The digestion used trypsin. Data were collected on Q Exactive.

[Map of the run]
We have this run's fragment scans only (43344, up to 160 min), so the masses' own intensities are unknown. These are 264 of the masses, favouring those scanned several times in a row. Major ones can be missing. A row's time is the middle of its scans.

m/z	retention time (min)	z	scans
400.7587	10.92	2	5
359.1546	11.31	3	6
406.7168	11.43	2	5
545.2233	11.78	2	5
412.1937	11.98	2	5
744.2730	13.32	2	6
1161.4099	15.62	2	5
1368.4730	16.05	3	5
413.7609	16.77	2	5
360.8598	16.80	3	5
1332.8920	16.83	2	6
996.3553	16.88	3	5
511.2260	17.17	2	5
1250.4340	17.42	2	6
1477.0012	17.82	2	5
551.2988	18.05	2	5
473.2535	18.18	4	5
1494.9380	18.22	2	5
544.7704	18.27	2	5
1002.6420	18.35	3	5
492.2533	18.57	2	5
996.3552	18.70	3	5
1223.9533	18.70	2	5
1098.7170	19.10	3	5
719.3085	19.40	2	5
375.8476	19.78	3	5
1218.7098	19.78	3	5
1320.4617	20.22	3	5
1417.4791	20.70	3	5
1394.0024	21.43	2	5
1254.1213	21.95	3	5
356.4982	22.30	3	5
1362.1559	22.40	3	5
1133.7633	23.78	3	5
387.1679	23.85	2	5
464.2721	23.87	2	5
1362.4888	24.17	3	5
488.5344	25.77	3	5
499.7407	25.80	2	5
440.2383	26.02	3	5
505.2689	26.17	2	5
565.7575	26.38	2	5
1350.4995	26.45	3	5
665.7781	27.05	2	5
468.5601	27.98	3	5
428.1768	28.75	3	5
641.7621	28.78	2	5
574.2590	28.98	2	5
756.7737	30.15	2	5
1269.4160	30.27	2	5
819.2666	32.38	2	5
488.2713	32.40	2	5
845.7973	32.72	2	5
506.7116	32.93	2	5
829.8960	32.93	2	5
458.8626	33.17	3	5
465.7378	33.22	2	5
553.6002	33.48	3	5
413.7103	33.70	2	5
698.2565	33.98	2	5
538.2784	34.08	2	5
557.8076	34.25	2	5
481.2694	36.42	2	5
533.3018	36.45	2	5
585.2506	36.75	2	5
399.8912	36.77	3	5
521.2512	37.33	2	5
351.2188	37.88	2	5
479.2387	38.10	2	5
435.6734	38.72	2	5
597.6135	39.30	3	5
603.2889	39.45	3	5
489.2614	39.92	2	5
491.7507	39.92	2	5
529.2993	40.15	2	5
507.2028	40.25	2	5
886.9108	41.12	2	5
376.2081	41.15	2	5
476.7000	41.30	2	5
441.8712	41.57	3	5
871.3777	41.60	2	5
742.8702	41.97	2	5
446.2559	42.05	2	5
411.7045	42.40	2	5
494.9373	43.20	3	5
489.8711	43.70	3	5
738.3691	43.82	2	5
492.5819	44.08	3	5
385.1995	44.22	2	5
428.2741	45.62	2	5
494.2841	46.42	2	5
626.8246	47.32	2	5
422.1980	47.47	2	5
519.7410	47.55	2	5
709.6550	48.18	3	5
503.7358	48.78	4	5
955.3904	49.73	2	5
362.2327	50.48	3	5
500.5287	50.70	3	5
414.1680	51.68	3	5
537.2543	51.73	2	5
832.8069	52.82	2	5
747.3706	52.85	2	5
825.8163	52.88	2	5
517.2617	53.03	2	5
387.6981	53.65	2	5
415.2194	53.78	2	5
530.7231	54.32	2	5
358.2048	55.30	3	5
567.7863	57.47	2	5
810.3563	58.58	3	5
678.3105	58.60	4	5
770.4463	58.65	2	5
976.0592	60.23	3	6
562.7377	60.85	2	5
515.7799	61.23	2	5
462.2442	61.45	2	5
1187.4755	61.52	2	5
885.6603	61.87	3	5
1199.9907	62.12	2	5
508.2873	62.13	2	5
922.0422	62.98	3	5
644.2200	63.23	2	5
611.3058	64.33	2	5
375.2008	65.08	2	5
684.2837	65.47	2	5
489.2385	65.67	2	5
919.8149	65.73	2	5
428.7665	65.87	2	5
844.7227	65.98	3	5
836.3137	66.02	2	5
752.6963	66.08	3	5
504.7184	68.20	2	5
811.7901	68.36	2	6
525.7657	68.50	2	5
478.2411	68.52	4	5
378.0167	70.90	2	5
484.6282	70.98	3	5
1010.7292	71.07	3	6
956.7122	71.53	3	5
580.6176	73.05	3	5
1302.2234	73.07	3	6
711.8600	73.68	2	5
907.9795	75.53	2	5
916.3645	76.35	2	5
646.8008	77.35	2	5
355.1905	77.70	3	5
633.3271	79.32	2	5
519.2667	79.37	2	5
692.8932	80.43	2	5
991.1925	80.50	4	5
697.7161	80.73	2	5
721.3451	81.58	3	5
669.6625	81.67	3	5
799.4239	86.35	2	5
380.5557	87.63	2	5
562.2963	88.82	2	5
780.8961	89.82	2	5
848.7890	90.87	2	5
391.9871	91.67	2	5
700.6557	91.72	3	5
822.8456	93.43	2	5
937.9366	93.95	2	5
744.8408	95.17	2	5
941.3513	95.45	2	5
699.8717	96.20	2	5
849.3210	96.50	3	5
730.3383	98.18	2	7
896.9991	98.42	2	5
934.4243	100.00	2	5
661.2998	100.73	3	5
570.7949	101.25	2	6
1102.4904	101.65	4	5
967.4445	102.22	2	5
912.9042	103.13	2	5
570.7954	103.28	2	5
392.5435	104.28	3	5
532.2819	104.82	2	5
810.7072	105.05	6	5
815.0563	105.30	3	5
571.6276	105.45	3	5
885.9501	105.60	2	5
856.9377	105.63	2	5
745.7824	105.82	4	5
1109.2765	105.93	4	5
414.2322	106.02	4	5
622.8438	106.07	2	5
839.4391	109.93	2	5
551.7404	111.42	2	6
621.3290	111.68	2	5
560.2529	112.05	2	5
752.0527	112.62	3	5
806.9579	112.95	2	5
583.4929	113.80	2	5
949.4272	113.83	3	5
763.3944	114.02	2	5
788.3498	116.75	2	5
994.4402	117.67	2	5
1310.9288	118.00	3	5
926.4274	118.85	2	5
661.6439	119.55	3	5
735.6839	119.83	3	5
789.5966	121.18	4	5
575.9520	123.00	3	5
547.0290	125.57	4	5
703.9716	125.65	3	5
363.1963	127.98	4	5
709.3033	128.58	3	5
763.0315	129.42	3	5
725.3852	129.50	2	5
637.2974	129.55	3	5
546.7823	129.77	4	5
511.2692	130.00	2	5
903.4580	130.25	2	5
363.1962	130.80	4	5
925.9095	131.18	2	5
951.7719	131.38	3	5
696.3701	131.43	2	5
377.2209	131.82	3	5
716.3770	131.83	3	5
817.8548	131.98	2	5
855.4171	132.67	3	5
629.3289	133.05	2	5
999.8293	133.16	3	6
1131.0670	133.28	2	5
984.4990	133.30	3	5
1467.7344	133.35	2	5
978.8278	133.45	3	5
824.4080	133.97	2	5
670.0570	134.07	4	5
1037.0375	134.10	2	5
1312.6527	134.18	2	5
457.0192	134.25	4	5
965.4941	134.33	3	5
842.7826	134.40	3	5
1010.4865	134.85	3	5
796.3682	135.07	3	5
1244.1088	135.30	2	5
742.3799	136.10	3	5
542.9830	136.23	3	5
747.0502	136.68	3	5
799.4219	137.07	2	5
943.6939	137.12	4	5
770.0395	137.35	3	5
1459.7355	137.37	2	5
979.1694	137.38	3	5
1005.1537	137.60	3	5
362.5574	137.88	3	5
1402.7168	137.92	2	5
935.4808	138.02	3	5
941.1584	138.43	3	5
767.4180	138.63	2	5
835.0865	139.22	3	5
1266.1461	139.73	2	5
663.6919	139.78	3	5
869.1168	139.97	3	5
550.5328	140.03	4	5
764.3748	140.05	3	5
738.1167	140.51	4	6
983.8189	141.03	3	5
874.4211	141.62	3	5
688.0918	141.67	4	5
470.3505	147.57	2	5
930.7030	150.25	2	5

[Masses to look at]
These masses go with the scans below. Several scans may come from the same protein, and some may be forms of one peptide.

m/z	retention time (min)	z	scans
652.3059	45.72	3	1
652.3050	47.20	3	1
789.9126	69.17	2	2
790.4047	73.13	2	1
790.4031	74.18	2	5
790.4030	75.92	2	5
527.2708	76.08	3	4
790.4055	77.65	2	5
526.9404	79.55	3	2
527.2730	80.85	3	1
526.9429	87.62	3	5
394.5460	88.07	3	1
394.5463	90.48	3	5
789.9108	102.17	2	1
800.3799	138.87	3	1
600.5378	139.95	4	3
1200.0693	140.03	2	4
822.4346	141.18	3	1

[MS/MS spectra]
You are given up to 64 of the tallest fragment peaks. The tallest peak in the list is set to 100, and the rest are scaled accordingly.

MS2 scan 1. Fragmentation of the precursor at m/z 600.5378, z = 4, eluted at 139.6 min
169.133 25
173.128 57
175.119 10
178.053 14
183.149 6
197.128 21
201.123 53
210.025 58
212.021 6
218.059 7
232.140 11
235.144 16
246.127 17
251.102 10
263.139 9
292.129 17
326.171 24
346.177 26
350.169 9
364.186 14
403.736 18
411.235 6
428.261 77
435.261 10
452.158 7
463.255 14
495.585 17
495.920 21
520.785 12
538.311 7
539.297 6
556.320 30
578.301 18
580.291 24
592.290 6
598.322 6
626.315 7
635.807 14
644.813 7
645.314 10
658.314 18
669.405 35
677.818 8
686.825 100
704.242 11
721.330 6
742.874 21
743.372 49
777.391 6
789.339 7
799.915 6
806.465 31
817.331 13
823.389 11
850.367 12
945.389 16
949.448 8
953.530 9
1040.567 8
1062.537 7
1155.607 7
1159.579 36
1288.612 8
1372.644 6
Possible sequences:
1. LSYVYQC[Carbamidomethyl]IGC[Carbamidomethyl]DSFHLQPVGR | 99%
Assignments:
ion	m/z
y1+	175.119
y2+	232.140
y4+	428.261
y5+	556.320
y6+	669.405
y7+	806.465
y7++	403.736
y8+	953.530
y9+	1040.567
y9++	520.785
y10++	578.301
y11++	658.314
y12+	1372.644
y12++	686.825
y13++	743.372
y13+++	495.920
y14++	823.389
b2+	201.123
b3+	364.186
b4+	463.255
b5+	626.315
y4-NH3+	411.235
y5-NH3+	539.297
y12-H2O++	677.818
b3-H2O+	346.177
a2+	173.128
a4+	435.261
a5+	598.322
int. PV-CO	169.133
int. PV	197.128
int. GC[Carbamidomethyl]	218.059
int. YV-CO	235.144
int. SY	251.102
int. YV	263.139
int. YQ	292.129
int. SYV	350.169
int. YQC[Carbamidomethyl]	452.158

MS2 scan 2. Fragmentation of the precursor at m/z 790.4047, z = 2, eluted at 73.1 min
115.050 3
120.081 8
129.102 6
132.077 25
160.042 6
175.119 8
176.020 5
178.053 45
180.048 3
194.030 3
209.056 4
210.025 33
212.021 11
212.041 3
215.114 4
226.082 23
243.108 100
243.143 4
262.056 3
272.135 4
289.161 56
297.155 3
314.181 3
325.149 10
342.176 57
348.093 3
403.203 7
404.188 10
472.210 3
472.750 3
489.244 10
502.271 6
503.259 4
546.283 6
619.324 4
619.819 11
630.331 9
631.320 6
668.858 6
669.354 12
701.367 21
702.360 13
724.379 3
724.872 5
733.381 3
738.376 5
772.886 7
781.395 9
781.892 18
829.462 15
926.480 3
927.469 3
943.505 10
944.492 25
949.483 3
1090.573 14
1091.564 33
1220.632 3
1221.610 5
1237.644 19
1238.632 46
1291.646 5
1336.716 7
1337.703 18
Possible sequences:
1. NQVFFNKAQVN[Deamidated]NR | 70%
2. NQVFFN[Deamidated]KAQVNNR | 25%
The fragments leave the site open.
Assignments for the leading candidate:
ion	m/z
y1+	175.119
y2+	289.161
y3+	404.188
y4+	503.259
y5+	631.320
y6+	702.360
y8+	944.492
y8++	472.750
y9+	1091.564
y9++	546.283
y10+	1238.632
y10++	619.819
y11+	1337.703
y11++	669.354
y12++	733.381
b2+	243.108
b3+	342.176
b4+	489.244
b8+	949.483
b11+	1291.646
y2-NH3+	272.135
y8-NH3+	927.469
y10-NH3+	1221.610
y12-NH3++	724.872
b2-NH3+	226.082
b3-NH3+	325.149
a2+	215.114
a3+	314.181
parent-H2O++	781.395
parent-NH3++	781.892
immonium F	120.081

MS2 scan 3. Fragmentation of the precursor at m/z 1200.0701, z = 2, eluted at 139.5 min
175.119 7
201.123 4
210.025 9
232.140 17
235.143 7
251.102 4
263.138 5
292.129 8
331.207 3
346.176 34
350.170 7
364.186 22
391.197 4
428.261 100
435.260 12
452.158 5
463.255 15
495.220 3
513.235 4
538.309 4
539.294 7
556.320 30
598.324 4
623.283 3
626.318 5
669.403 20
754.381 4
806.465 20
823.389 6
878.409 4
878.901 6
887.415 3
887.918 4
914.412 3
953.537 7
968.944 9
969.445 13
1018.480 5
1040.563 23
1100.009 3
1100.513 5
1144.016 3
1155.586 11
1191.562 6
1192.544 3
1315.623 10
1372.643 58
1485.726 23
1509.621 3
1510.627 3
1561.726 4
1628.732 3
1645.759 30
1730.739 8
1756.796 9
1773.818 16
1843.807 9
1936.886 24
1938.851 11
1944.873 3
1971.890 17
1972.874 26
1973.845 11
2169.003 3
Same neutral mass as scan 1, at another charge and at about the same time. The peaks in common include that scan's y4+, y5+, y6+, y7+, y8+, y9+, y12+ and y14++.
Possible sequences:
1. LSYVYQC[Carbamidomethyl]IGC[Carbamidomethyl]DSFHLQPVGR | 99%
Assignments:
ion	m/z
y1+	175.119
y2+	232.140
y3+	331.207
y4+	428.261
y5+	556.320
y6+	669.403
y7+	806.465
y8+	953.537
y9+	1040.563
y10+	1155.586
y11+	1315.623
y12+	1372.643
y13+	1485.726
y14+	1645.759
y14++	823.389
y15+	1773.818
y15++	887.415
y16+	1936.886
y16++	968.944
y17++	1018.480
y18++	1100.009
b2+	201.123
b3+	364.186
b4+	463.255
b5+	626.318
b6+	754.381
b7+	914.412
b14+	1730.739
b15+	1843.807
b16+	1971.890
y5-NH3+	539.294
y14-NH3+	1628.732
y15-NH3+	1756.796
y15-H2O++	878.409
y15-NH3++	878.901
b3-H2O+	346.176
a4+	435.260
a5+	598.324
parent-NH3++	1191.562
int. YV-CO	235.143
int. SY	251.102
int. YV	263.138
int. YQ	292.129
int. SYV	350.170
int. VYQ	391.197
int. YQC[Carbamidomethyl]	452.158
int. SYVY	513.235
y15++ isotope	887.918
y16++ isotope	969.445
y18++ isotope	1100.513

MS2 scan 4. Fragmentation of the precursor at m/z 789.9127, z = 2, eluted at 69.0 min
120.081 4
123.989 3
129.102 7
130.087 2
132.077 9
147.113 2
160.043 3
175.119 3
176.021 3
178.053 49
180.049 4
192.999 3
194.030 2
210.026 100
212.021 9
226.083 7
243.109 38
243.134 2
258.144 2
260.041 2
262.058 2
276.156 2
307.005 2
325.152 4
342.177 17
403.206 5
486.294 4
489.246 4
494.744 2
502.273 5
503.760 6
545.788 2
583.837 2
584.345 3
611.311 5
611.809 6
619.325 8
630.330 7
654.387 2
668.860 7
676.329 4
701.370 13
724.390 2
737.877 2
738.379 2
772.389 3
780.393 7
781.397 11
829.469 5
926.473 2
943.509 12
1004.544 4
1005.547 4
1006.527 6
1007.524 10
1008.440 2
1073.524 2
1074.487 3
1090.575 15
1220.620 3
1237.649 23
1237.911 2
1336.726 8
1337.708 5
Possible sequences:
1. NQVFFNKAQVNNR | 99%
Assignments:
ion	m/z
y1+	175.119
y3+	403.206
y4+	502.273
y5+	630.330
y6+	701.370
y7+	829.469
y8+	943.509
y9+	1090.575
y9++	545.788
y10+	1237.649
y10++	619.325
y11++	668.860
b2+	243.109
b3+	342.177
b4+	489.246
y8-NH3+	926.473
y10-NH3+	1220.620
b2-NH3+	226.083
b3-NH3+	325.152
parent-NH3++	781.397
immonium F	120.081

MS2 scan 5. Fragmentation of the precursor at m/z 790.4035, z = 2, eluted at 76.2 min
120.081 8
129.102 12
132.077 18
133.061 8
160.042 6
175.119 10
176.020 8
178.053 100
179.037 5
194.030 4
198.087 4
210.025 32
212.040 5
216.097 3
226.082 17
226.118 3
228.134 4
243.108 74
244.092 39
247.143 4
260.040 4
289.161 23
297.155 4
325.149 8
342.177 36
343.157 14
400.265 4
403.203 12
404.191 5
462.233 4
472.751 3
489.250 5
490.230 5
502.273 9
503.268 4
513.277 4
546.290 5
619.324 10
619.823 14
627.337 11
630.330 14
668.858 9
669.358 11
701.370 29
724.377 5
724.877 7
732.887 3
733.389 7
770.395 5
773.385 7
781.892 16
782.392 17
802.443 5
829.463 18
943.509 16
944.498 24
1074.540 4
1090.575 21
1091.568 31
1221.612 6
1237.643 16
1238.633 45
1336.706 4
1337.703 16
Compared with scan 4, the neutral mass is about 0.98 Da heavier. The peaks in common include scan 4's b3+, b4+, y1+, y3+, y4+, y5+, y6+ and y7+. Shifted by that mass, divided by the ion's charge: scan 4's y8+ to 944.498, y9+ to 1091.568, y9++ to 546.290, y10+ to 1238.633, y10++ to 619.823.
Possible sequences:
1. NQVFFN[Deamidated]KAQVNNR | 98%
Assignments:
ion	m/z
y1+	175.119
y2+	289.161
y3+	403.203
y4+	502.273
y5+	630.330
y6+	701.370
y7+	829.463
y8+	944.498
y8++	472.751
y9+	1091.568
y9++	546.290
y10+	1238.633
y10++	619.823
y11+	1337.703
y11++	669.358
y12++	733.389
b2+	243.108
b3+	342.177
b4+	489.250
y9-NH3+	1074.540
y10-NH3+	1221.612
y12-NH3++	724.877
b2-NH3+	226.082
b3-NH3+	325.149
parent-NH3++	781.892
int. QV	228.134
int. VF	247.143
int. FN[Deamidated]KA	462.233
immonium F	120.081
parent-NH3++ isotope	782.392

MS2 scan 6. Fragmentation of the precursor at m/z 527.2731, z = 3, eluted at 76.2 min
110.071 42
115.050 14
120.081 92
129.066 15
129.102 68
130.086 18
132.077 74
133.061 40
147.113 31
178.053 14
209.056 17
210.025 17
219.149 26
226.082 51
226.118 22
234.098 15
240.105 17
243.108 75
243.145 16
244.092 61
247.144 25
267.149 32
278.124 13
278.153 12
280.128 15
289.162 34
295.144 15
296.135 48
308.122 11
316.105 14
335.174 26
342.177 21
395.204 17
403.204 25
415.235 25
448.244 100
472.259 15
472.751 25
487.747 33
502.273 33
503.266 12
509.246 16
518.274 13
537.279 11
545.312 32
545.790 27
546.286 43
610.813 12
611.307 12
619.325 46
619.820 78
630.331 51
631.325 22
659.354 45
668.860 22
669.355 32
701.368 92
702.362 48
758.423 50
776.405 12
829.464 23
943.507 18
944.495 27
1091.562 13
Same neutral mass as scan 5, at another charge and at about the same time. Recurring here: that scan's y6+, y7+, y8+, y8++, y9+, y9++, y10++ and y11++.
Possible sequences:
1. NQVFFN[Deamidated]KAQVNNR | 85%
2. NQVFFNKAQVNNR at M+1 | 10%
A deamidated peptide is hard to tell from a heavier isotope of the unmodified one.
Assignments for the leading candidate:
ion	m/z
y2+	289.162
y3+	403.204
y4+	502.273
y5+	630.331
y6+	701.368
y7+	829.464
y7++	415.235
y8+	944.495
y8++	472.751
y9+	1091.562
y9++	546.286
y10++	619.820
y11++	669.355
b2+	243.108
b3+	342.177
y10-NH3++	611.307
b2-NH3+	226.082
immonium F	120.081

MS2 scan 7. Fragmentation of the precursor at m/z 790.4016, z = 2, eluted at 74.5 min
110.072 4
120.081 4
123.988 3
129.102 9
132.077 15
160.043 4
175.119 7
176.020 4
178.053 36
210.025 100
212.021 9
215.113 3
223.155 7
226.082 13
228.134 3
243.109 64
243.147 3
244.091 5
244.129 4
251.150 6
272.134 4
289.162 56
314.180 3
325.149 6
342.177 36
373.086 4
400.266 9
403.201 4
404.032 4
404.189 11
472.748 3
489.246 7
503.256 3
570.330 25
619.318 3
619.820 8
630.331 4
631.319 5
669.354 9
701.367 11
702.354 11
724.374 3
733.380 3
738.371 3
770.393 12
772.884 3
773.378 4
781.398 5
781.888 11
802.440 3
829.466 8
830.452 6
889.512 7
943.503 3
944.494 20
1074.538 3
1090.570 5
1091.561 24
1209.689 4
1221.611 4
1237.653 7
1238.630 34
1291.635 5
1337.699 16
The same precursor as scan 5, but 2 min earlier. A modification may sit on another residue here, which would move the fragments between the two sites. The peaks in common include that scan's y8+, y8++, y9+, y10+, y10++, y11+, y11++ and y12++.
Possible sequences:
1. NQVFFNKAQVN[Deamidated]NR | 99%
Assignments:
ion	m/z
y1+	175.119
y2+	289.162
y3+	404.189
y4+	503.256
y5+	631.319
y6+	702.354
y7+	830.452
y8+	944.494
y8++	472.748
y9+	1091.561
y10+	1238.630
y10++	619.820
y11+	1337.699
y11++	669.354
y12++	733.380
b2+	243.109
b3+	342.177
b4+	489.246
b11+	1291.635
y2-NH3+	272.134
y9-NH3+	1074.538
y10-NH3+	1221.611
b2-NH3+	226.082
b3-NH3+	325.149
a2+	215.113
a3+	314.180
parent-H2O++	781.398
parent-NH3++	781.888
int. QV	228.134
int. NK	243.147
immonium F	120.081

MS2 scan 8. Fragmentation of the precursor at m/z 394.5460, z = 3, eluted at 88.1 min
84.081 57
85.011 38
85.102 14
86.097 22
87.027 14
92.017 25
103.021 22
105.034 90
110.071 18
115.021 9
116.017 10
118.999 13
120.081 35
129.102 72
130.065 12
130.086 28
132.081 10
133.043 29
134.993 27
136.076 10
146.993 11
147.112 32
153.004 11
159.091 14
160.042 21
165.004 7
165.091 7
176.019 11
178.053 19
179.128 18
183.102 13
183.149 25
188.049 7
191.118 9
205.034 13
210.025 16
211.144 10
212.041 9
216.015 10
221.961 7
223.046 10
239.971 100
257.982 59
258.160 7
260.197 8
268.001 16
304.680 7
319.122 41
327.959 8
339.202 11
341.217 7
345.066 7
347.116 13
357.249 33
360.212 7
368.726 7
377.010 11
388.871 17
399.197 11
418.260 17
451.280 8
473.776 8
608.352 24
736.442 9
Possible sequences:
1. C[Carbamidomethyl]WVKNHPIK | 99%
Assignments:
ion	m/z
y1+	147.112
y2+	260.197
y3+	357.249
y3++	179.128
y5+	608.352
y5++	304.680
y6+	736.442
y6++	368.726
y7++	418.260
b2+	347.116
y1-H2O+	129.102
y1-NH3+	130.086
y6-NH3++	360.212
a1+	133.043
a2+	319.122
parent-NH3+++	388.871
immonium K-NH3	84.081
immonium L/I	86.097
immonium H	110.071
immonium W	159.091

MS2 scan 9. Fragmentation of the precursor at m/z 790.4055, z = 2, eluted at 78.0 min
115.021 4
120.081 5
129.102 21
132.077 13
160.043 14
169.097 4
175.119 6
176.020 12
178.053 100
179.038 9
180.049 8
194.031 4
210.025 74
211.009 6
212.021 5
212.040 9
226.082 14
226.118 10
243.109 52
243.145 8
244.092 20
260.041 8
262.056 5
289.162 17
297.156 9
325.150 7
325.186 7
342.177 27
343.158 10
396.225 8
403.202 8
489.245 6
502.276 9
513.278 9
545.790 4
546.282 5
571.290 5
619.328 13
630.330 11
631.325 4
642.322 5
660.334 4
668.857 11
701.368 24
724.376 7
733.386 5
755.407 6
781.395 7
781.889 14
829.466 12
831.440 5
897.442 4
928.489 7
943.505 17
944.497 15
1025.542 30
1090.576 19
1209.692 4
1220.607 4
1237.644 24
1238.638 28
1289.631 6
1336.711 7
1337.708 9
Possible sequences:
1. NQVFFNKAQVNNR at M+1 | 90%
Assignments:
ion	m/z
y1+	175.119
y2+	289.162
y3+	403.202
y4+	502.276
y5+	630.330
y6+	701.368
y7+	829.466
y8+	943.505
y9+	1090.576
y9++	545.790
y10+	1237.644
y10++	619.328
y11+	1336.711
y11++	668.857
b2+	243.109
b3+	342.177
b4+	489.245
y10-NH3+	1220.607
y12-NH3++	724.376
b2-NH3+	226.082
b3-NH3+	325.150
parent-NH3++	781.395
immonium F	120.081
y10+ isotope	1238.638
y11+ isotope	1337.708

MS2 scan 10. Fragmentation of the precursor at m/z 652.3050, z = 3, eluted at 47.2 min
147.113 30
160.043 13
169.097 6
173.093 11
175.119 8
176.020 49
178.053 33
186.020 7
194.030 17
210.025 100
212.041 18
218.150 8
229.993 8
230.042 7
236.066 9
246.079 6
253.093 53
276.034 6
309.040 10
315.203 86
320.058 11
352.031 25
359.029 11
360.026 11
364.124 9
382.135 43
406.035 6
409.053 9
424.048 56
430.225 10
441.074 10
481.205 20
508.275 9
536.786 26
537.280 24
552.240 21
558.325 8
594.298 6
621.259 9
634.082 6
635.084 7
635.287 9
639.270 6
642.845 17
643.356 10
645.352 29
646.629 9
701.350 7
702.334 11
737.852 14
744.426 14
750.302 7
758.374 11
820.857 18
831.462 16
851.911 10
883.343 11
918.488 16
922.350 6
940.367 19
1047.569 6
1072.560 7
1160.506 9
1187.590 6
Possible sequences:
1. DHEVASEDGPSSVSKDPAK | 99%
Assignments:
ion	m/z
y1+	147.113
y2+	218.150
y3+	315.203
y4+	430.225
y5+	558.325
y6+	645.352
y7+	744.426
y8+	831.462
y9+	918.488
y10++	508.275
y11+	1072.560
y11++	536.786
y12+	1187.590
y12++	594.298
y14++	702.334
y15++	737.852
y17++	851.911
b2+	253.093
b3+	382.135
b4+	481.205
b5+	552.240
b6+	639.270
b8+	883.343
b9+	940.367
b16++	820.857
b3-H2O+	364.124
b6-H2O+	621.259
b7-H2O+	750.302
b9-H2O+	922.350
parent-NH3+++	646.629
int. PA	169.097

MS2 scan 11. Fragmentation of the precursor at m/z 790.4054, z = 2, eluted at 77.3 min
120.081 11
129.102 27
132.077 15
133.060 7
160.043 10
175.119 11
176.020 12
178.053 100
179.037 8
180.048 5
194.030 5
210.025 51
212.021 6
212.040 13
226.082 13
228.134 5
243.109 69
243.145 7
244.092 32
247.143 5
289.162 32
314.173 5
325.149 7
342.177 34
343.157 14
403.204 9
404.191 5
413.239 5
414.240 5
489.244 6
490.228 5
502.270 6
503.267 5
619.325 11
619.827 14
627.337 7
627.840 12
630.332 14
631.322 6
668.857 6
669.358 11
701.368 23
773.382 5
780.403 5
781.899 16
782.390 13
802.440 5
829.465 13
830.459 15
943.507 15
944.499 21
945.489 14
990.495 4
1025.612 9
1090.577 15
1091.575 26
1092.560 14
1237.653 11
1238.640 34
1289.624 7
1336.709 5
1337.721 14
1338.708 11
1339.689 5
Possible sequences:
1. NQVFFNKAQVNNR at M+1 | 80%
2. none of these | 20%
Assignments:
ion	m/z
y1+	175.119
y2+	289.162
y3+	403.204
y4+	502.270
y5+	630.332
y6+	701.368
y7+	829.465
y8+	943.507
y9+	1090.577
y10+	1237.653
y10++	619.325
y11+	1336.709
y11++	668.857
b2+	243.109
b3+	342.177
b4+	489.244
b2-NH3+	226.082
b3-NH3+	325.149
immonium F	120.081
y10++ isotope	619.827
y11++ isotope	669.358
y9+ isotope	1091.575
y11+ isotope	1337.721

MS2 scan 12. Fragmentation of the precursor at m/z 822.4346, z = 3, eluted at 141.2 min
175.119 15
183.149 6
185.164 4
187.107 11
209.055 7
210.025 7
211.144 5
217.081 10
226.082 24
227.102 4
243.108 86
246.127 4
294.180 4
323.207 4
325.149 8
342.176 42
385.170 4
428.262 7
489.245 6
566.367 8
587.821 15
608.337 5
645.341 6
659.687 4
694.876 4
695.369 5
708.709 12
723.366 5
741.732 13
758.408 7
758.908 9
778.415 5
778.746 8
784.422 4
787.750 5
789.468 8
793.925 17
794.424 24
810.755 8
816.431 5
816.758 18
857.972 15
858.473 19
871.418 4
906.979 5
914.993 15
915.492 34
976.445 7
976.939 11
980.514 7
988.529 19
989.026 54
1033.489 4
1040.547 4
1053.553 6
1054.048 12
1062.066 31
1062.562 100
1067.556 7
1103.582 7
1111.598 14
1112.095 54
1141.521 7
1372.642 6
Possible sequences:
1. NQVFFNKAQVNNRDMSIAVLR at M+1 | 98%
Assignments:
ion	m/z
y1+	175.119
y7+	789.468
y10++	587.821
y13++	758.408
y14++	793.925
y15++	857.972
y16++	914.993
y17++	988.529
y18++	1062.066
y19++	1111.598
b2+	243.108
b3+	342.176
b4+	489.245
y18-NH3++	1053.553
b2-NH3+	226.082
b3-NH3+	325.149
parent-NH3+++	816.431
y13++ isotope	758.908
y14++ isotope	794.424
y15++ isotope	858.473
y16++ isotope	915.492
y17++ isotope	989.026
y18-NH3++ isotope	1054.048
y18++ isotope	1062.562
y19++ isotope	1112.095

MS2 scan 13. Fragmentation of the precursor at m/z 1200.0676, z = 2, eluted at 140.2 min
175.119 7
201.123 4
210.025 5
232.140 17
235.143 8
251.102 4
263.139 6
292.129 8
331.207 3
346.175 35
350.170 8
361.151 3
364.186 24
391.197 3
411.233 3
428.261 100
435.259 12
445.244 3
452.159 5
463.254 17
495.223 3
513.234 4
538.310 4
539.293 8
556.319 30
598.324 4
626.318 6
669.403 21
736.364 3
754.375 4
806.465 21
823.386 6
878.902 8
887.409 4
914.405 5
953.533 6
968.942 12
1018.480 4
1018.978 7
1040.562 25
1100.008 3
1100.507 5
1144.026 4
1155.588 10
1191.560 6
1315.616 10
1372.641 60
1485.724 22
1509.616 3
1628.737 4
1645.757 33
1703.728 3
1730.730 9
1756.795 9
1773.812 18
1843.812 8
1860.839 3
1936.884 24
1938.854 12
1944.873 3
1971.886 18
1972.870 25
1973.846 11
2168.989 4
Same neutral mass as scan 1, at another charge. Shared peaks include scan 1's y4+, y5+, y6+, y7+, y8+, y9+, y12+ and y14++.
Possible sequences:
1. LSYVYQC[Carbamidomethyl]IGC[Carbamidomethyl]DSFHLQPVGR | 99%
Assignments:
ion	m/z
y1+	175.119
y2+	232.140
y3+	331.207
y4+	428.261
y5+	556.319
y6+	669.403
y7+	806.465
y8+	953.533
y9+	1040.562
y10+	1155.588
y11+	1315.616
y12+	1372.641
y13+	1485.724
y14+	1645.757
y14++	823.386
y15+	1773.812
y15++	887.409
y16+	1936.884
y16++	968.942
y17++	1018.480
y18++	1100.008
b2+	201.123
b3+	364.186
b4+	463.254
b5+	626.318
b6+	754.375
b7+	914.405
b14+	1730.730
b15+	1843.812
b16+	1971.886
y4-NH3+	411.233
y5-NH3+	539.293
y14-NH3+	1628.737
y15-NH3+	1756.795
y15-NH3++	878.902
b3-H2O+	346.175
b4-H2O+	445.244
b6-H2O+	736.364
a4+	435.259
a5+	598.324
parent-NH3++	1191.560
int. YV-CO	235.143
int. SY	251.102
int. YV	263.139
int. YQ	292.129
int. SYV	350.170
int. VYQ	391.197
int. YQC[Carbamidomethyl]	452.159
int. SYVY	513.234
y17++ isotope	1018.978
y18++ isotope	1100.507

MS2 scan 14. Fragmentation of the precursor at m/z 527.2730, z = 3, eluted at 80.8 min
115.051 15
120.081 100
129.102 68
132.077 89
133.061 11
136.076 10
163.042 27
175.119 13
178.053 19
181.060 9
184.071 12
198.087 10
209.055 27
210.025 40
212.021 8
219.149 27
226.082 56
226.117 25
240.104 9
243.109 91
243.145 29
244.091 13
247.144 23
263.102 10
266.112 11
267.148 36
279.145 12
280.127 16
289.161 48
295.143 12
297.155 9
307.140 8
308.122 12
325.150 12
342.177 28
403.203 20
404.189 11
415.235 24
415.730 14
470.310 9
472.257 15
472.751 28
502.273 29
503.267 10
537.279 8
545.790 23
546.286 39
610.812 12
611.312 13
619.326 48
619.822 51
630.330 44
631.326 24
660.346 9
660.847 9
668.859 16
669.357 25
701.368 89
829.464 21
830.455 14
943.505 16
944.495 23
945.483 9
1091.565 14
The same precursor as scan 6, but 5 min later. Recurring here: that scan's y7+, y7++, y8+, y8++, y9+, y9++, y10++ and y11++.
Possible sequences:
1. NQVFFN[Deamidated]KAQVNNR | 75%
2. NQVFFNKAQVNNR at M+1 | 20%
A deamidated peptide is hard to tell from a heavier isotope of the unmodified one.
Assignments for the leading candidate:
ion	m/z
y1+	175.119
y2+	289.161
y3+	403.203
y4+	502.273
y5+	630.330
y6+	701.368
y7+	829.464
y7++	415.235
y8+	944.495
y8++	472.751
y9+	1091.565
y9++	546.286
y10++	619.822
y11++	669.357
b2+	243.109
b3+	342.177
y10-NH3++	611.312
y11-NH3++	660.847
b2-NH3+	226.082
b3-NH3+	325.150
int. VF-CO	219.149
int. VF	247.144
int. FN[Deamidated]	263.102
int. FF-CO	267.148
int. FF	295.143
immonium F	120.081

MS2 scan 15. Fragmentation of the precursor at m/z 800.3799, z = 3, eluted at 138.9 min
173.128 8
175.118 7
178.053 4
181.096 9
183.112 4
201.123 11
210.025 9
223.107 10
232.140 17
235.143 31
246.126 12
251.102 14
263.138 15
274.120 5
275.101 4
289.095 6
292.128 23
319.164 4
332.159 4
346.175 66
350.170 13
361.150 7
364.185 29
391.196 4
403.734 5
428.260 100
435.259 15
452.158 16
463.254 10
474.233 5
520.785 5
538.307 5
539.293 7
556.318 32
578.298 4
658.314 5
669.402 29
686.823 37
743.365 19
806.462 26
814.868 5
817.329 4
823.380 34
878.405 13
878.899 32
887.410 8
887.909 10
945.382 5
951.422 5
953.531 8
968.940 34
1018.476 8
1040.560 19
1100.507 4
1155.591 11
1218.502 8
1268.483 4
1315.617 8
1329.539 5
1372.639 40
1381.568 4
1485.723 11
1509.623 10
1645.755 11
Same neutral mass as scan 13, at another charge. Recurring here: scan 13's y11+, y12+, y13+, y14+, y14++, y15++, y16++ and y17++.
Possible sequences:
1. LSYVYQC[Carbamidomethyl]IGC[Carbamidomethyl]DSFHLQPVGR | 99%
Assignments:
ion	m/z
y1+	175.118
y2+	232.140
y4+	428.260
y5+	556.318
y6+	669.402
y7+	806.462
y7++	403.734
y8+	953.531
y9+	1040.560
y9++	520.785
y10+	1155.591
y10++	578.298
y11+	1315.617
y11++	658.314
y12+	1372.639
y12++	686.823
y13+	1485.723
y13++	743.365
y14+	1645.755
y14++	823.380
y15++	887.410
y16++	968.940
y17++	1018.476
b2+	201.123
b3+	364.185
b4+	463.254
y5-NH3+	539.293
y14-NH3++	814.868
y15-H2O++	878.405
y15-NH3++	878.899
b2-H2O+	183.112
b3-H2O+	346.175
a2+	173.128
a4+	435.259
int. SY-CO	223.107
int. YV-CO	235.143
int. C[Carbamidomethyl]I-CO	246.126
int. SY	251.102
int. YV	263.138
int. C[Carbamidomethyl]I	274.120
int. QC[Carbamidomethyl]	289.095
int. YQ	292.128
int. SYV-H2O	332.159
int. SYV	350.170
int. VYQ	391.196
int. YQC[Carbamidomethyl]	452.158
y15++ isotope	887.909

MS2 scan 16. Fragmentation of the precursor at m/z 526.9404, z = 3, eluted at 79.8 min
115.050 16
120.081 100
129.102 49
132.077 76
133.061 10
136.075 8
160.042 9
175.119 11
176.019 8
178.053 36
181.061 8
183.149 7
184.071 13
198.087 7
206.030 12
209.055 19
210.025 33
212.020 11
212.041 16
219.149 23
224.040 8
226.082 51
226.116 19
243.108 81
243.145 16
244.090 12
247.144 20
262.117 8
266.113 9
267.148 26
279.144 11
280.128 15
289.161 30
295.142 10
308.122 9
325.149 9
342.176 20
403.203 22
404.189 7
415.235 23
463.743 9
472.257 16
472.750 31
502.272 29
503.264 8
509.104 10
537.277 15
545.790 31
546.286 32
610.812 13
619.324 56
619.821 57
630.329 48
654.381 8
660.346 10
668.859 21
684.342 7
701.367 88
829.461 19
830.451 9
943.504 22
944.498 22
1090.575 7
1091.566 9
Same neutral mass as scan 4, in a different charge state, but 11 min later. Shared peaks include scan 4's y5+, y6+, y7+, y8+, y9+, y9++, y10++ and y11++.
Possible sequences:
1. NQVFFNKAQVNNR | 99%
Assignments:
ion	m/z
y1+	175.119
y2+	289.161
y3+	403.203
y4+	502.272
y5+	630.329
y6+	701.367
y7+	829.461
y7++	415.235
y8+	943.504
y8++	472.257
y9+	1090.575
y9++	545.790
y10++	619.324
y11++	668.859
b2+	243.108
b3+	342.176
y6-NH3+	684.342
y8-NH3++	463.743
y9-NH3++	537.277
y10-NH3++	610.812
y11-NH3++	660.346
b2-NH3+	226.082
b3-NH3+	325.149
int. VF-CO	219.149
int. NK	243.145
int. VF	247.144
int. FN	262.117
int. FF-CO	267.148
int. FF	295.142
immonium F	120.081
y9++ isotope	546.286
y10++ isotope	619.821

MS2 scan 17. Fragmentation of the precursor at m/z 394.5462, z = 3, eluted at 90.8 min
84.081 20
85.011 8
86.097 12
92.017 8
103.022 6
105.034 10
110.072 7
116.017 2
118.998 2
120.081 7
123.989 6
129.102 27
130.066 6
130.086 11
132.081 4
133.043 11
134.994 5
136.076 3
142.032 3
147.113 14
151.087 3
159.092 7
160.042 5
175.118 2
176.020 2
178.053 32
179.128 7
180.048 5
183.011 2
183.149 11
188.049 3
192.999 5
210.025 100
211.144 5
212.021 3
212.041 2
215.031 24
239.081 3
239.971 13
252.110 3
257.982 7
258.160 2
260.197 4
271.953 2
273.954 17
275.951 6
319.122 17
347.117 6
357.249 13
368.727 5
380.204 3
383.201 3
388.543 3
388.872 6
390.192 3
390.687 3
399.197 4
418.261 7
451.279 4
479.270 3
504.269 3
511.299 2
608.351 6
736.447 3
Same precursor as scan 8, but 3 min later. Shared peaks include that scan's y1+, y2+, y3+, y3++, y5+, y6+, y6++ and y7++.
Possible sequences:
1. C[Carbamidomethyl]WVKNHPIK | 99%
Assignments:
ion	m/z
y1+	147.113
y2+	260.197
y3+	357.249
y3++	179.128
y5+	608.351
y6+	736.447
y6++	368.727
y7++	418.261
y8++	511.299
b2+	347.117
y1-H2O+	129.102
y1-NH3+	130.086
a1+	133.043
a2+	319.122
parent-H2O+++	388.543
parent-NH3+++	388.872
int. KNH	380.204
int. VKNH	479.270
immonium K-NH3	84.081
immonium L/I	86.097
immonium H	110.072
immonium W	159.092

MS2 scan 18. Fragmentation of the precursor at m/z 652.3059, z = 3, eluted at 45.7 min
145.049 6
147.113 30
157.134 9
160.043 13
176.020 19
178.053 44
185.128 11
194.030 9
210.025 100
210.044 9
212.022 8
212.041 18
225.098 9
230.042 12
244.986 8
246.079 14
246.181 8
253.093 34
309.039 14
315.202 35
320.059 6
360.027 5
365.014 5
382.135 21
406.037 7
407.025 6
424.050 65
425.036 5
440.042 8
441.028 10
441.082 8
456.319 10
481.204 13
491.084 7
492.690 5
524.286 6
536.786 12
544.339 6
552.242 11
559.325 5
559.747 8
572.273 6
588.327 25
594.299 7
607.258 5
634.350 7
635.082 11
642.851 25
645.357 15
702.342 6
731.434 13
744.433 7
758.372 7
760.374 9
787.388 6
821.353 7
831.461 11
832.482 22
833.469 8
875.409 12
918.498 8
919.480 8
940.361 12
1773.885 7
Same precursor as scan 10. The peaks in common include that scan's y3+, y6+, y7+, y8+, y9+, y11++, y12++ and y14++.
Possible sequences:
1. DHEVASEDGPSSVSKDPAK | 99%
Assignments:
ion	m/z
y1+	147.113
y3+	315.202
y6+	645.357
y7+	744.433
y8+	831.461
y9+	918.498
y11++	536.786
y12++	594.299
y14++	702.342
y16++	787.388
b2+	253.093
b3+	382.135
b4+	481.204
b5+	552.242
b9+	940.361
a2+	225.098

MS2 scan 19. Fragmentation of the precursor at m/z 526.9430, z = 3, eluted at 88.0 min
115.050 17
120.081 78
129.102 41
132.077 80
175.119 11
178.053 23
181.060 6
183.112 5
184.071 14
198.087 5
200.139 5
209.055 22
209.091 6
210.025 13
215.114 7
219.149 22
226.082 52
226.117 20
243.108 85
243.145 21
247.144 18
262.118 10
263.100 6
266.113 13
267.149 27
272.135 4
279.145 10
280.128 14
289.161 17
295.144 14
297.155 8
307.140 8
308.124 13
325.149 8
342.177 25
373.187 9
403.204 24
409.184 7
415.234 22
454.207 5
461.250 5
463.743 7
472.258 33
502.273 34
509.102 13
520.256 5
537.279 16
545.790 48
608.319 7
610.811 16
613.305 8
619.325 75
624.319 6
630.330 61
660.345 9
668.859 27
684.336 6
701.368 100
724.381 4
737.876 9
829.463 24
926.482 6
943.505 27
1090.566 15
Same neutral mass as scan 4, in a different charge state, but 19 min later. Recurring here: that scan's y5+, y6+, y7+, y8+, y9+, y9++, y10++ and y11++.
Possible sequences:
1. NQVFFNKAQVNNR | 99%
Assignments:
ion	m/z
y1+	175.119
y2+	289.161
y3+	403.204
y4+	502.273
y5+	630.330
y6+	701.368
y7+	829.463
y7++	415.234
y8+	943.505
y8++	472.258
y9+	1090.566
y9++	545.790
y10++	619.325
y11++	668.859
b2+	243.108
b3+	342.177
y2-NH3+	272.135
y5-NH3+	613.305
y6-NH3+	684.336
y8-NH3+	926.482
y8-NH3++	463.743
y9-NH3++	537.279
y10-NH3++	610.811
y11-NH3++	660.345
y12-NH3++	724.381
b2-NH3+	226.082
b3-NH3+	325.149
a2+	215.114
int. KA	200.139
int. VF-CO	219.149
int. NK	243.145
int. VF	247.144
int. FN	262.118
int. FF-CO	267.149
int. FF	295.144
int. FFN	409.184
int. FNKA	461.250
immonium F	120.081

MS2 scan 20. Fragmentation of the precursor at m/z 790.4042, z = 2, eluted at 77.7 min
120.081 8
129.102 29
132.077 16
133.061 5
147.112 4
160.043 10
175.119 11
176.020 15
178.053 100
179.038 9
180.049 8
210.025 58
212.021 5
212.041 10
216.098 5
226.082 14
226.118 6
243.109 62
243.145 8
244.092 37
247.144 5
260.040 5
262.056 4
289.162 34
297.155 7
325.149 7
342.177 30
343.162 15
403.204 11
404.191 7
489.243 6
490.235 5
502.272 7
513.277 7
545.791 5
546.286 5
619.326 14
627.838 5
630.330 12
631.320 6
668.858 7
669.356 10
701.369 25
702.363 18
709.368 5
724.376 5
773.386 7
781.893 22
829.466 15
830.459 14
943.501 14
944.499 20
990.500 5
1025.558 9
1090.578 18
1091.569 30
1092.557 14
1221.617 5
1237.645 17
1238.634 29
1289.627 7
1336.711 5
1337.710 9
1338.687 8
Possible sequences:
1. N[Deamidated]QVFFNKAQVNNR | 45%
2. NQVFFNKAQVNNR at M+1 | 35%
3. NQ[Deamidated]VFFNKAQVNNR | 15%
Assignments for the leading candidate:
ion	m/z
y1+	175.119
y2+	289.162
y3+	403.204
y4+	502.272
y5+	630.330
y6+	701.369
y7+	829.466
y8+	943.501
y9+	1090.578
y9++	545.791
y10+	1237.645
y10++	619.326
y11+	1336.711
y11++	668.858
b2+	244.092
b3+	343.162
b4+	490.235
y12-NH3++	724.376
b2-H2O+	226.082
b3-H2O+	325.149
a2+	216.098
parent-NH3++	781.893
int. QVN	342.177
immonium F	120.081
y11++ isotope	669.356

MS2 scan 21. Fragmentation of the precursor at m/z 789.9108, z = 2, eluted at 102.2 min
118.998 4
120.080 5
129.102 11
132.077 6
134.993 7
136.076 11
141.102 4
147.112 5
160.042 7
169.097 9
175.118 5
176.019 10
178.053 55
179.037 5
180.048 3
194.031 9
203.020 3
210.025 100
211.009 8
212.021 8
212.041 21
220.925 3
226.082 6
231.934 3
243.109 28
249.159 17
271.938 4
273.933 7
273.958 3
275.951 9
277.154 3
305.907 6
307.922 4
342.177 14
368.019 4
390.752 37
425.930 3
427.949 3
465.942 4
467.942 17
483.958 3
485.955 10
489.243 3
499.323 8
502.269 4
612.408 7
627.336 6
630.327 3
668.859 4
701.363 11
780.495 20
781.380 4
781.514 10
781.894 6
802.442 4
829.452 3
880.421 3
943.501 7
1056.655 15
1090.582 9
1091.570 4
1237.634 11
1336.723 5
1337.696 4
The same neutral mass as scan 19, in a different charge state, but 14 min later. The peaks in common include that scan's y1+, y4+, y5+, y6+, y7+, y8+, y9+ and y11++.
Possible sequences:
1. NQVFFNKAQVNNR | 99%
Assignments:
ion	m/z
y1+	175.118
y4+	502.269
y5+	630.327
y6+	701.363
y7+	829.452
y8+	943.501
y9+	1090.582
y10+	1237.634
y11+	1336.723
y11++	668.859
b2+	243.109
b3+	342.177
b4+	489.243
b2-NH3+	226.082
immonium F	120.080

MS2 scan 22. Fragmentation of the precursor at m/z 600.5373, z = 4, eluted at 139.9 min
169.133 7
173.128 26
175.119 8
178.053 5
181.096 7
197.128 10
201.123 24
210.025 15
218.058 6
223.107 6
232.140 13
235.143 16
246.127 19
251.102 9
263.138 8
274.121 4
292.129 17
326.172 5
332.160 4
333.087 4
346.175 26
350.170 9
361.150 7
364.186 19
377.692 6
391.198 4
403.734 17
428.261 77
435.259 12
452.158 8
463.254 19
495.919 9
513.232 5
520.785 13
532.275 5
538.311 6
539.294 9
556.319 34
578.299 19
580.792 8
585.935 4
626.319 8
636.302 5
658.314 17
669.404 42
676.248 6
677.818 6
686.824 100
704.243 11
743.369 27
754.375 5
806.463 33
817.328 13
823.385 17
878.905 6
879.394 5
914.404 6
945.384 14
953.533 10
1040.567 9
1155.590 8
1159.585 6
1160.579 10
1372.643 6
The same neutral mass as scan 13, at another charge and at about the same time. Shared peaks include that scan's y5+, y6+, y7+, y8+, y9+, y10+, y12+ and y14++.
Possible sequences:
1. LSYVYQC[Carbamidomethyl]IGC[Carbamidomethyl]DSFHLQPVGR | 99%
Assignments:
ion	m/z
y1+	175.119
y2+	232.140
y4+	428.261
y5+	556.319
y6+	669.404
y7+	806.463
y7++	403.734
y8+	953.533
y9+	1040.567
y9++	520.785
y10+	1155.590
y10++	578.299
y11++	658.314
y12+	1372.643
y12++	686.824
y13++	743.369
y13+++	495.919
y14++	823.385
b2+	201.123
b3+	364.186
b4+	463.254
b5+	626.319
b6+	754.375
b7+	914.404
y5-NH3+	539.294
y12-H2O++	677.818
y15-NH3++	878.905
b3-H2O+	346.175
a2+	173.128
a4+	435.259
int. PV-CO	169.133
int. PV	197.128
int. GC[Carbamidomethyl]	218.058
int. SY-CO	223.107
int. YV-CO	235.143
int. C[Carbamidomethyl]I-CO	246.127
int. SY	251.102
int. YV	263.138
int. C[Carbamidomethyl]I	274.121
int. YQ	292.129
int. SYV-H2O	332.160
int. GC[Carbamidomethyl]D	333.087
int. SYV	350.170
int. VYQ	391.198
int. YQC[Carbamidomethyl]	452.158
int. SYVY	513.232

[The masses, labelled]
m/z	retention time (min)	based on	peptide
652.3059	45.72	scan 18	DHEVASEDGPSSVSKDPAK
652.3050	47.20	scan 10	DHEVASEDGPSSVSKDPAK
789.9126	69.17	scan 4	NQVFFNKAQVNNR
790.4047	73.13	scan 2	NQVFFNKAQVN[Deamidated]NR (site uncertain)
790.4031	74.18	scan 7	NQVFFNKAQVN[Deamidated]NR
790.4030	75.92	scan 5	NQVFFN[Deamidated]KAQVNNR
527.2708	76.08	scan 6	NQVFFN[Deamidated]KAQVNNR
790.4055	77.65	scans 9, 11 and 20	NQVFFNKAQVNNR at M+1
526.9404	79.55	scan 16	NQVFFNKAQVNNR
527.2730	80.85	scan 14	NQVFFN[Deamidated]KAQVNNR (uncertain)
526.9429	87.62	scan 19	NQVFFNKAQVNNR
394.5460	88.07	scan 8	C[Carbamidomethyl]WVKNHPIK
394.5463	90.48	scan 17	C[Carbamidomethyl]WVKNHPIK
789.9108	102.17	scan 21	NQVFFNKAQVNNR
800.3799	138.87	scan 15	LSYVYQC[Carbamidomethyl]IGC[Carbamidomethyl]DSFHLQPVGR
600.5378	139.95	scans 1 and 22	LSYVYQC[Carbamidomethyl]IGC[Carbamidomethyl]DSFHLQPVGR
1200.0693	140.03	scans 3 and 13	LSYVYQC[Carbamidomethyl]IGC[Carbamidomethyl]DSFHLQPVGR
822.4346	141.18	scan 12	NQVFFNKAQVNNRDMSIAVLR at M+1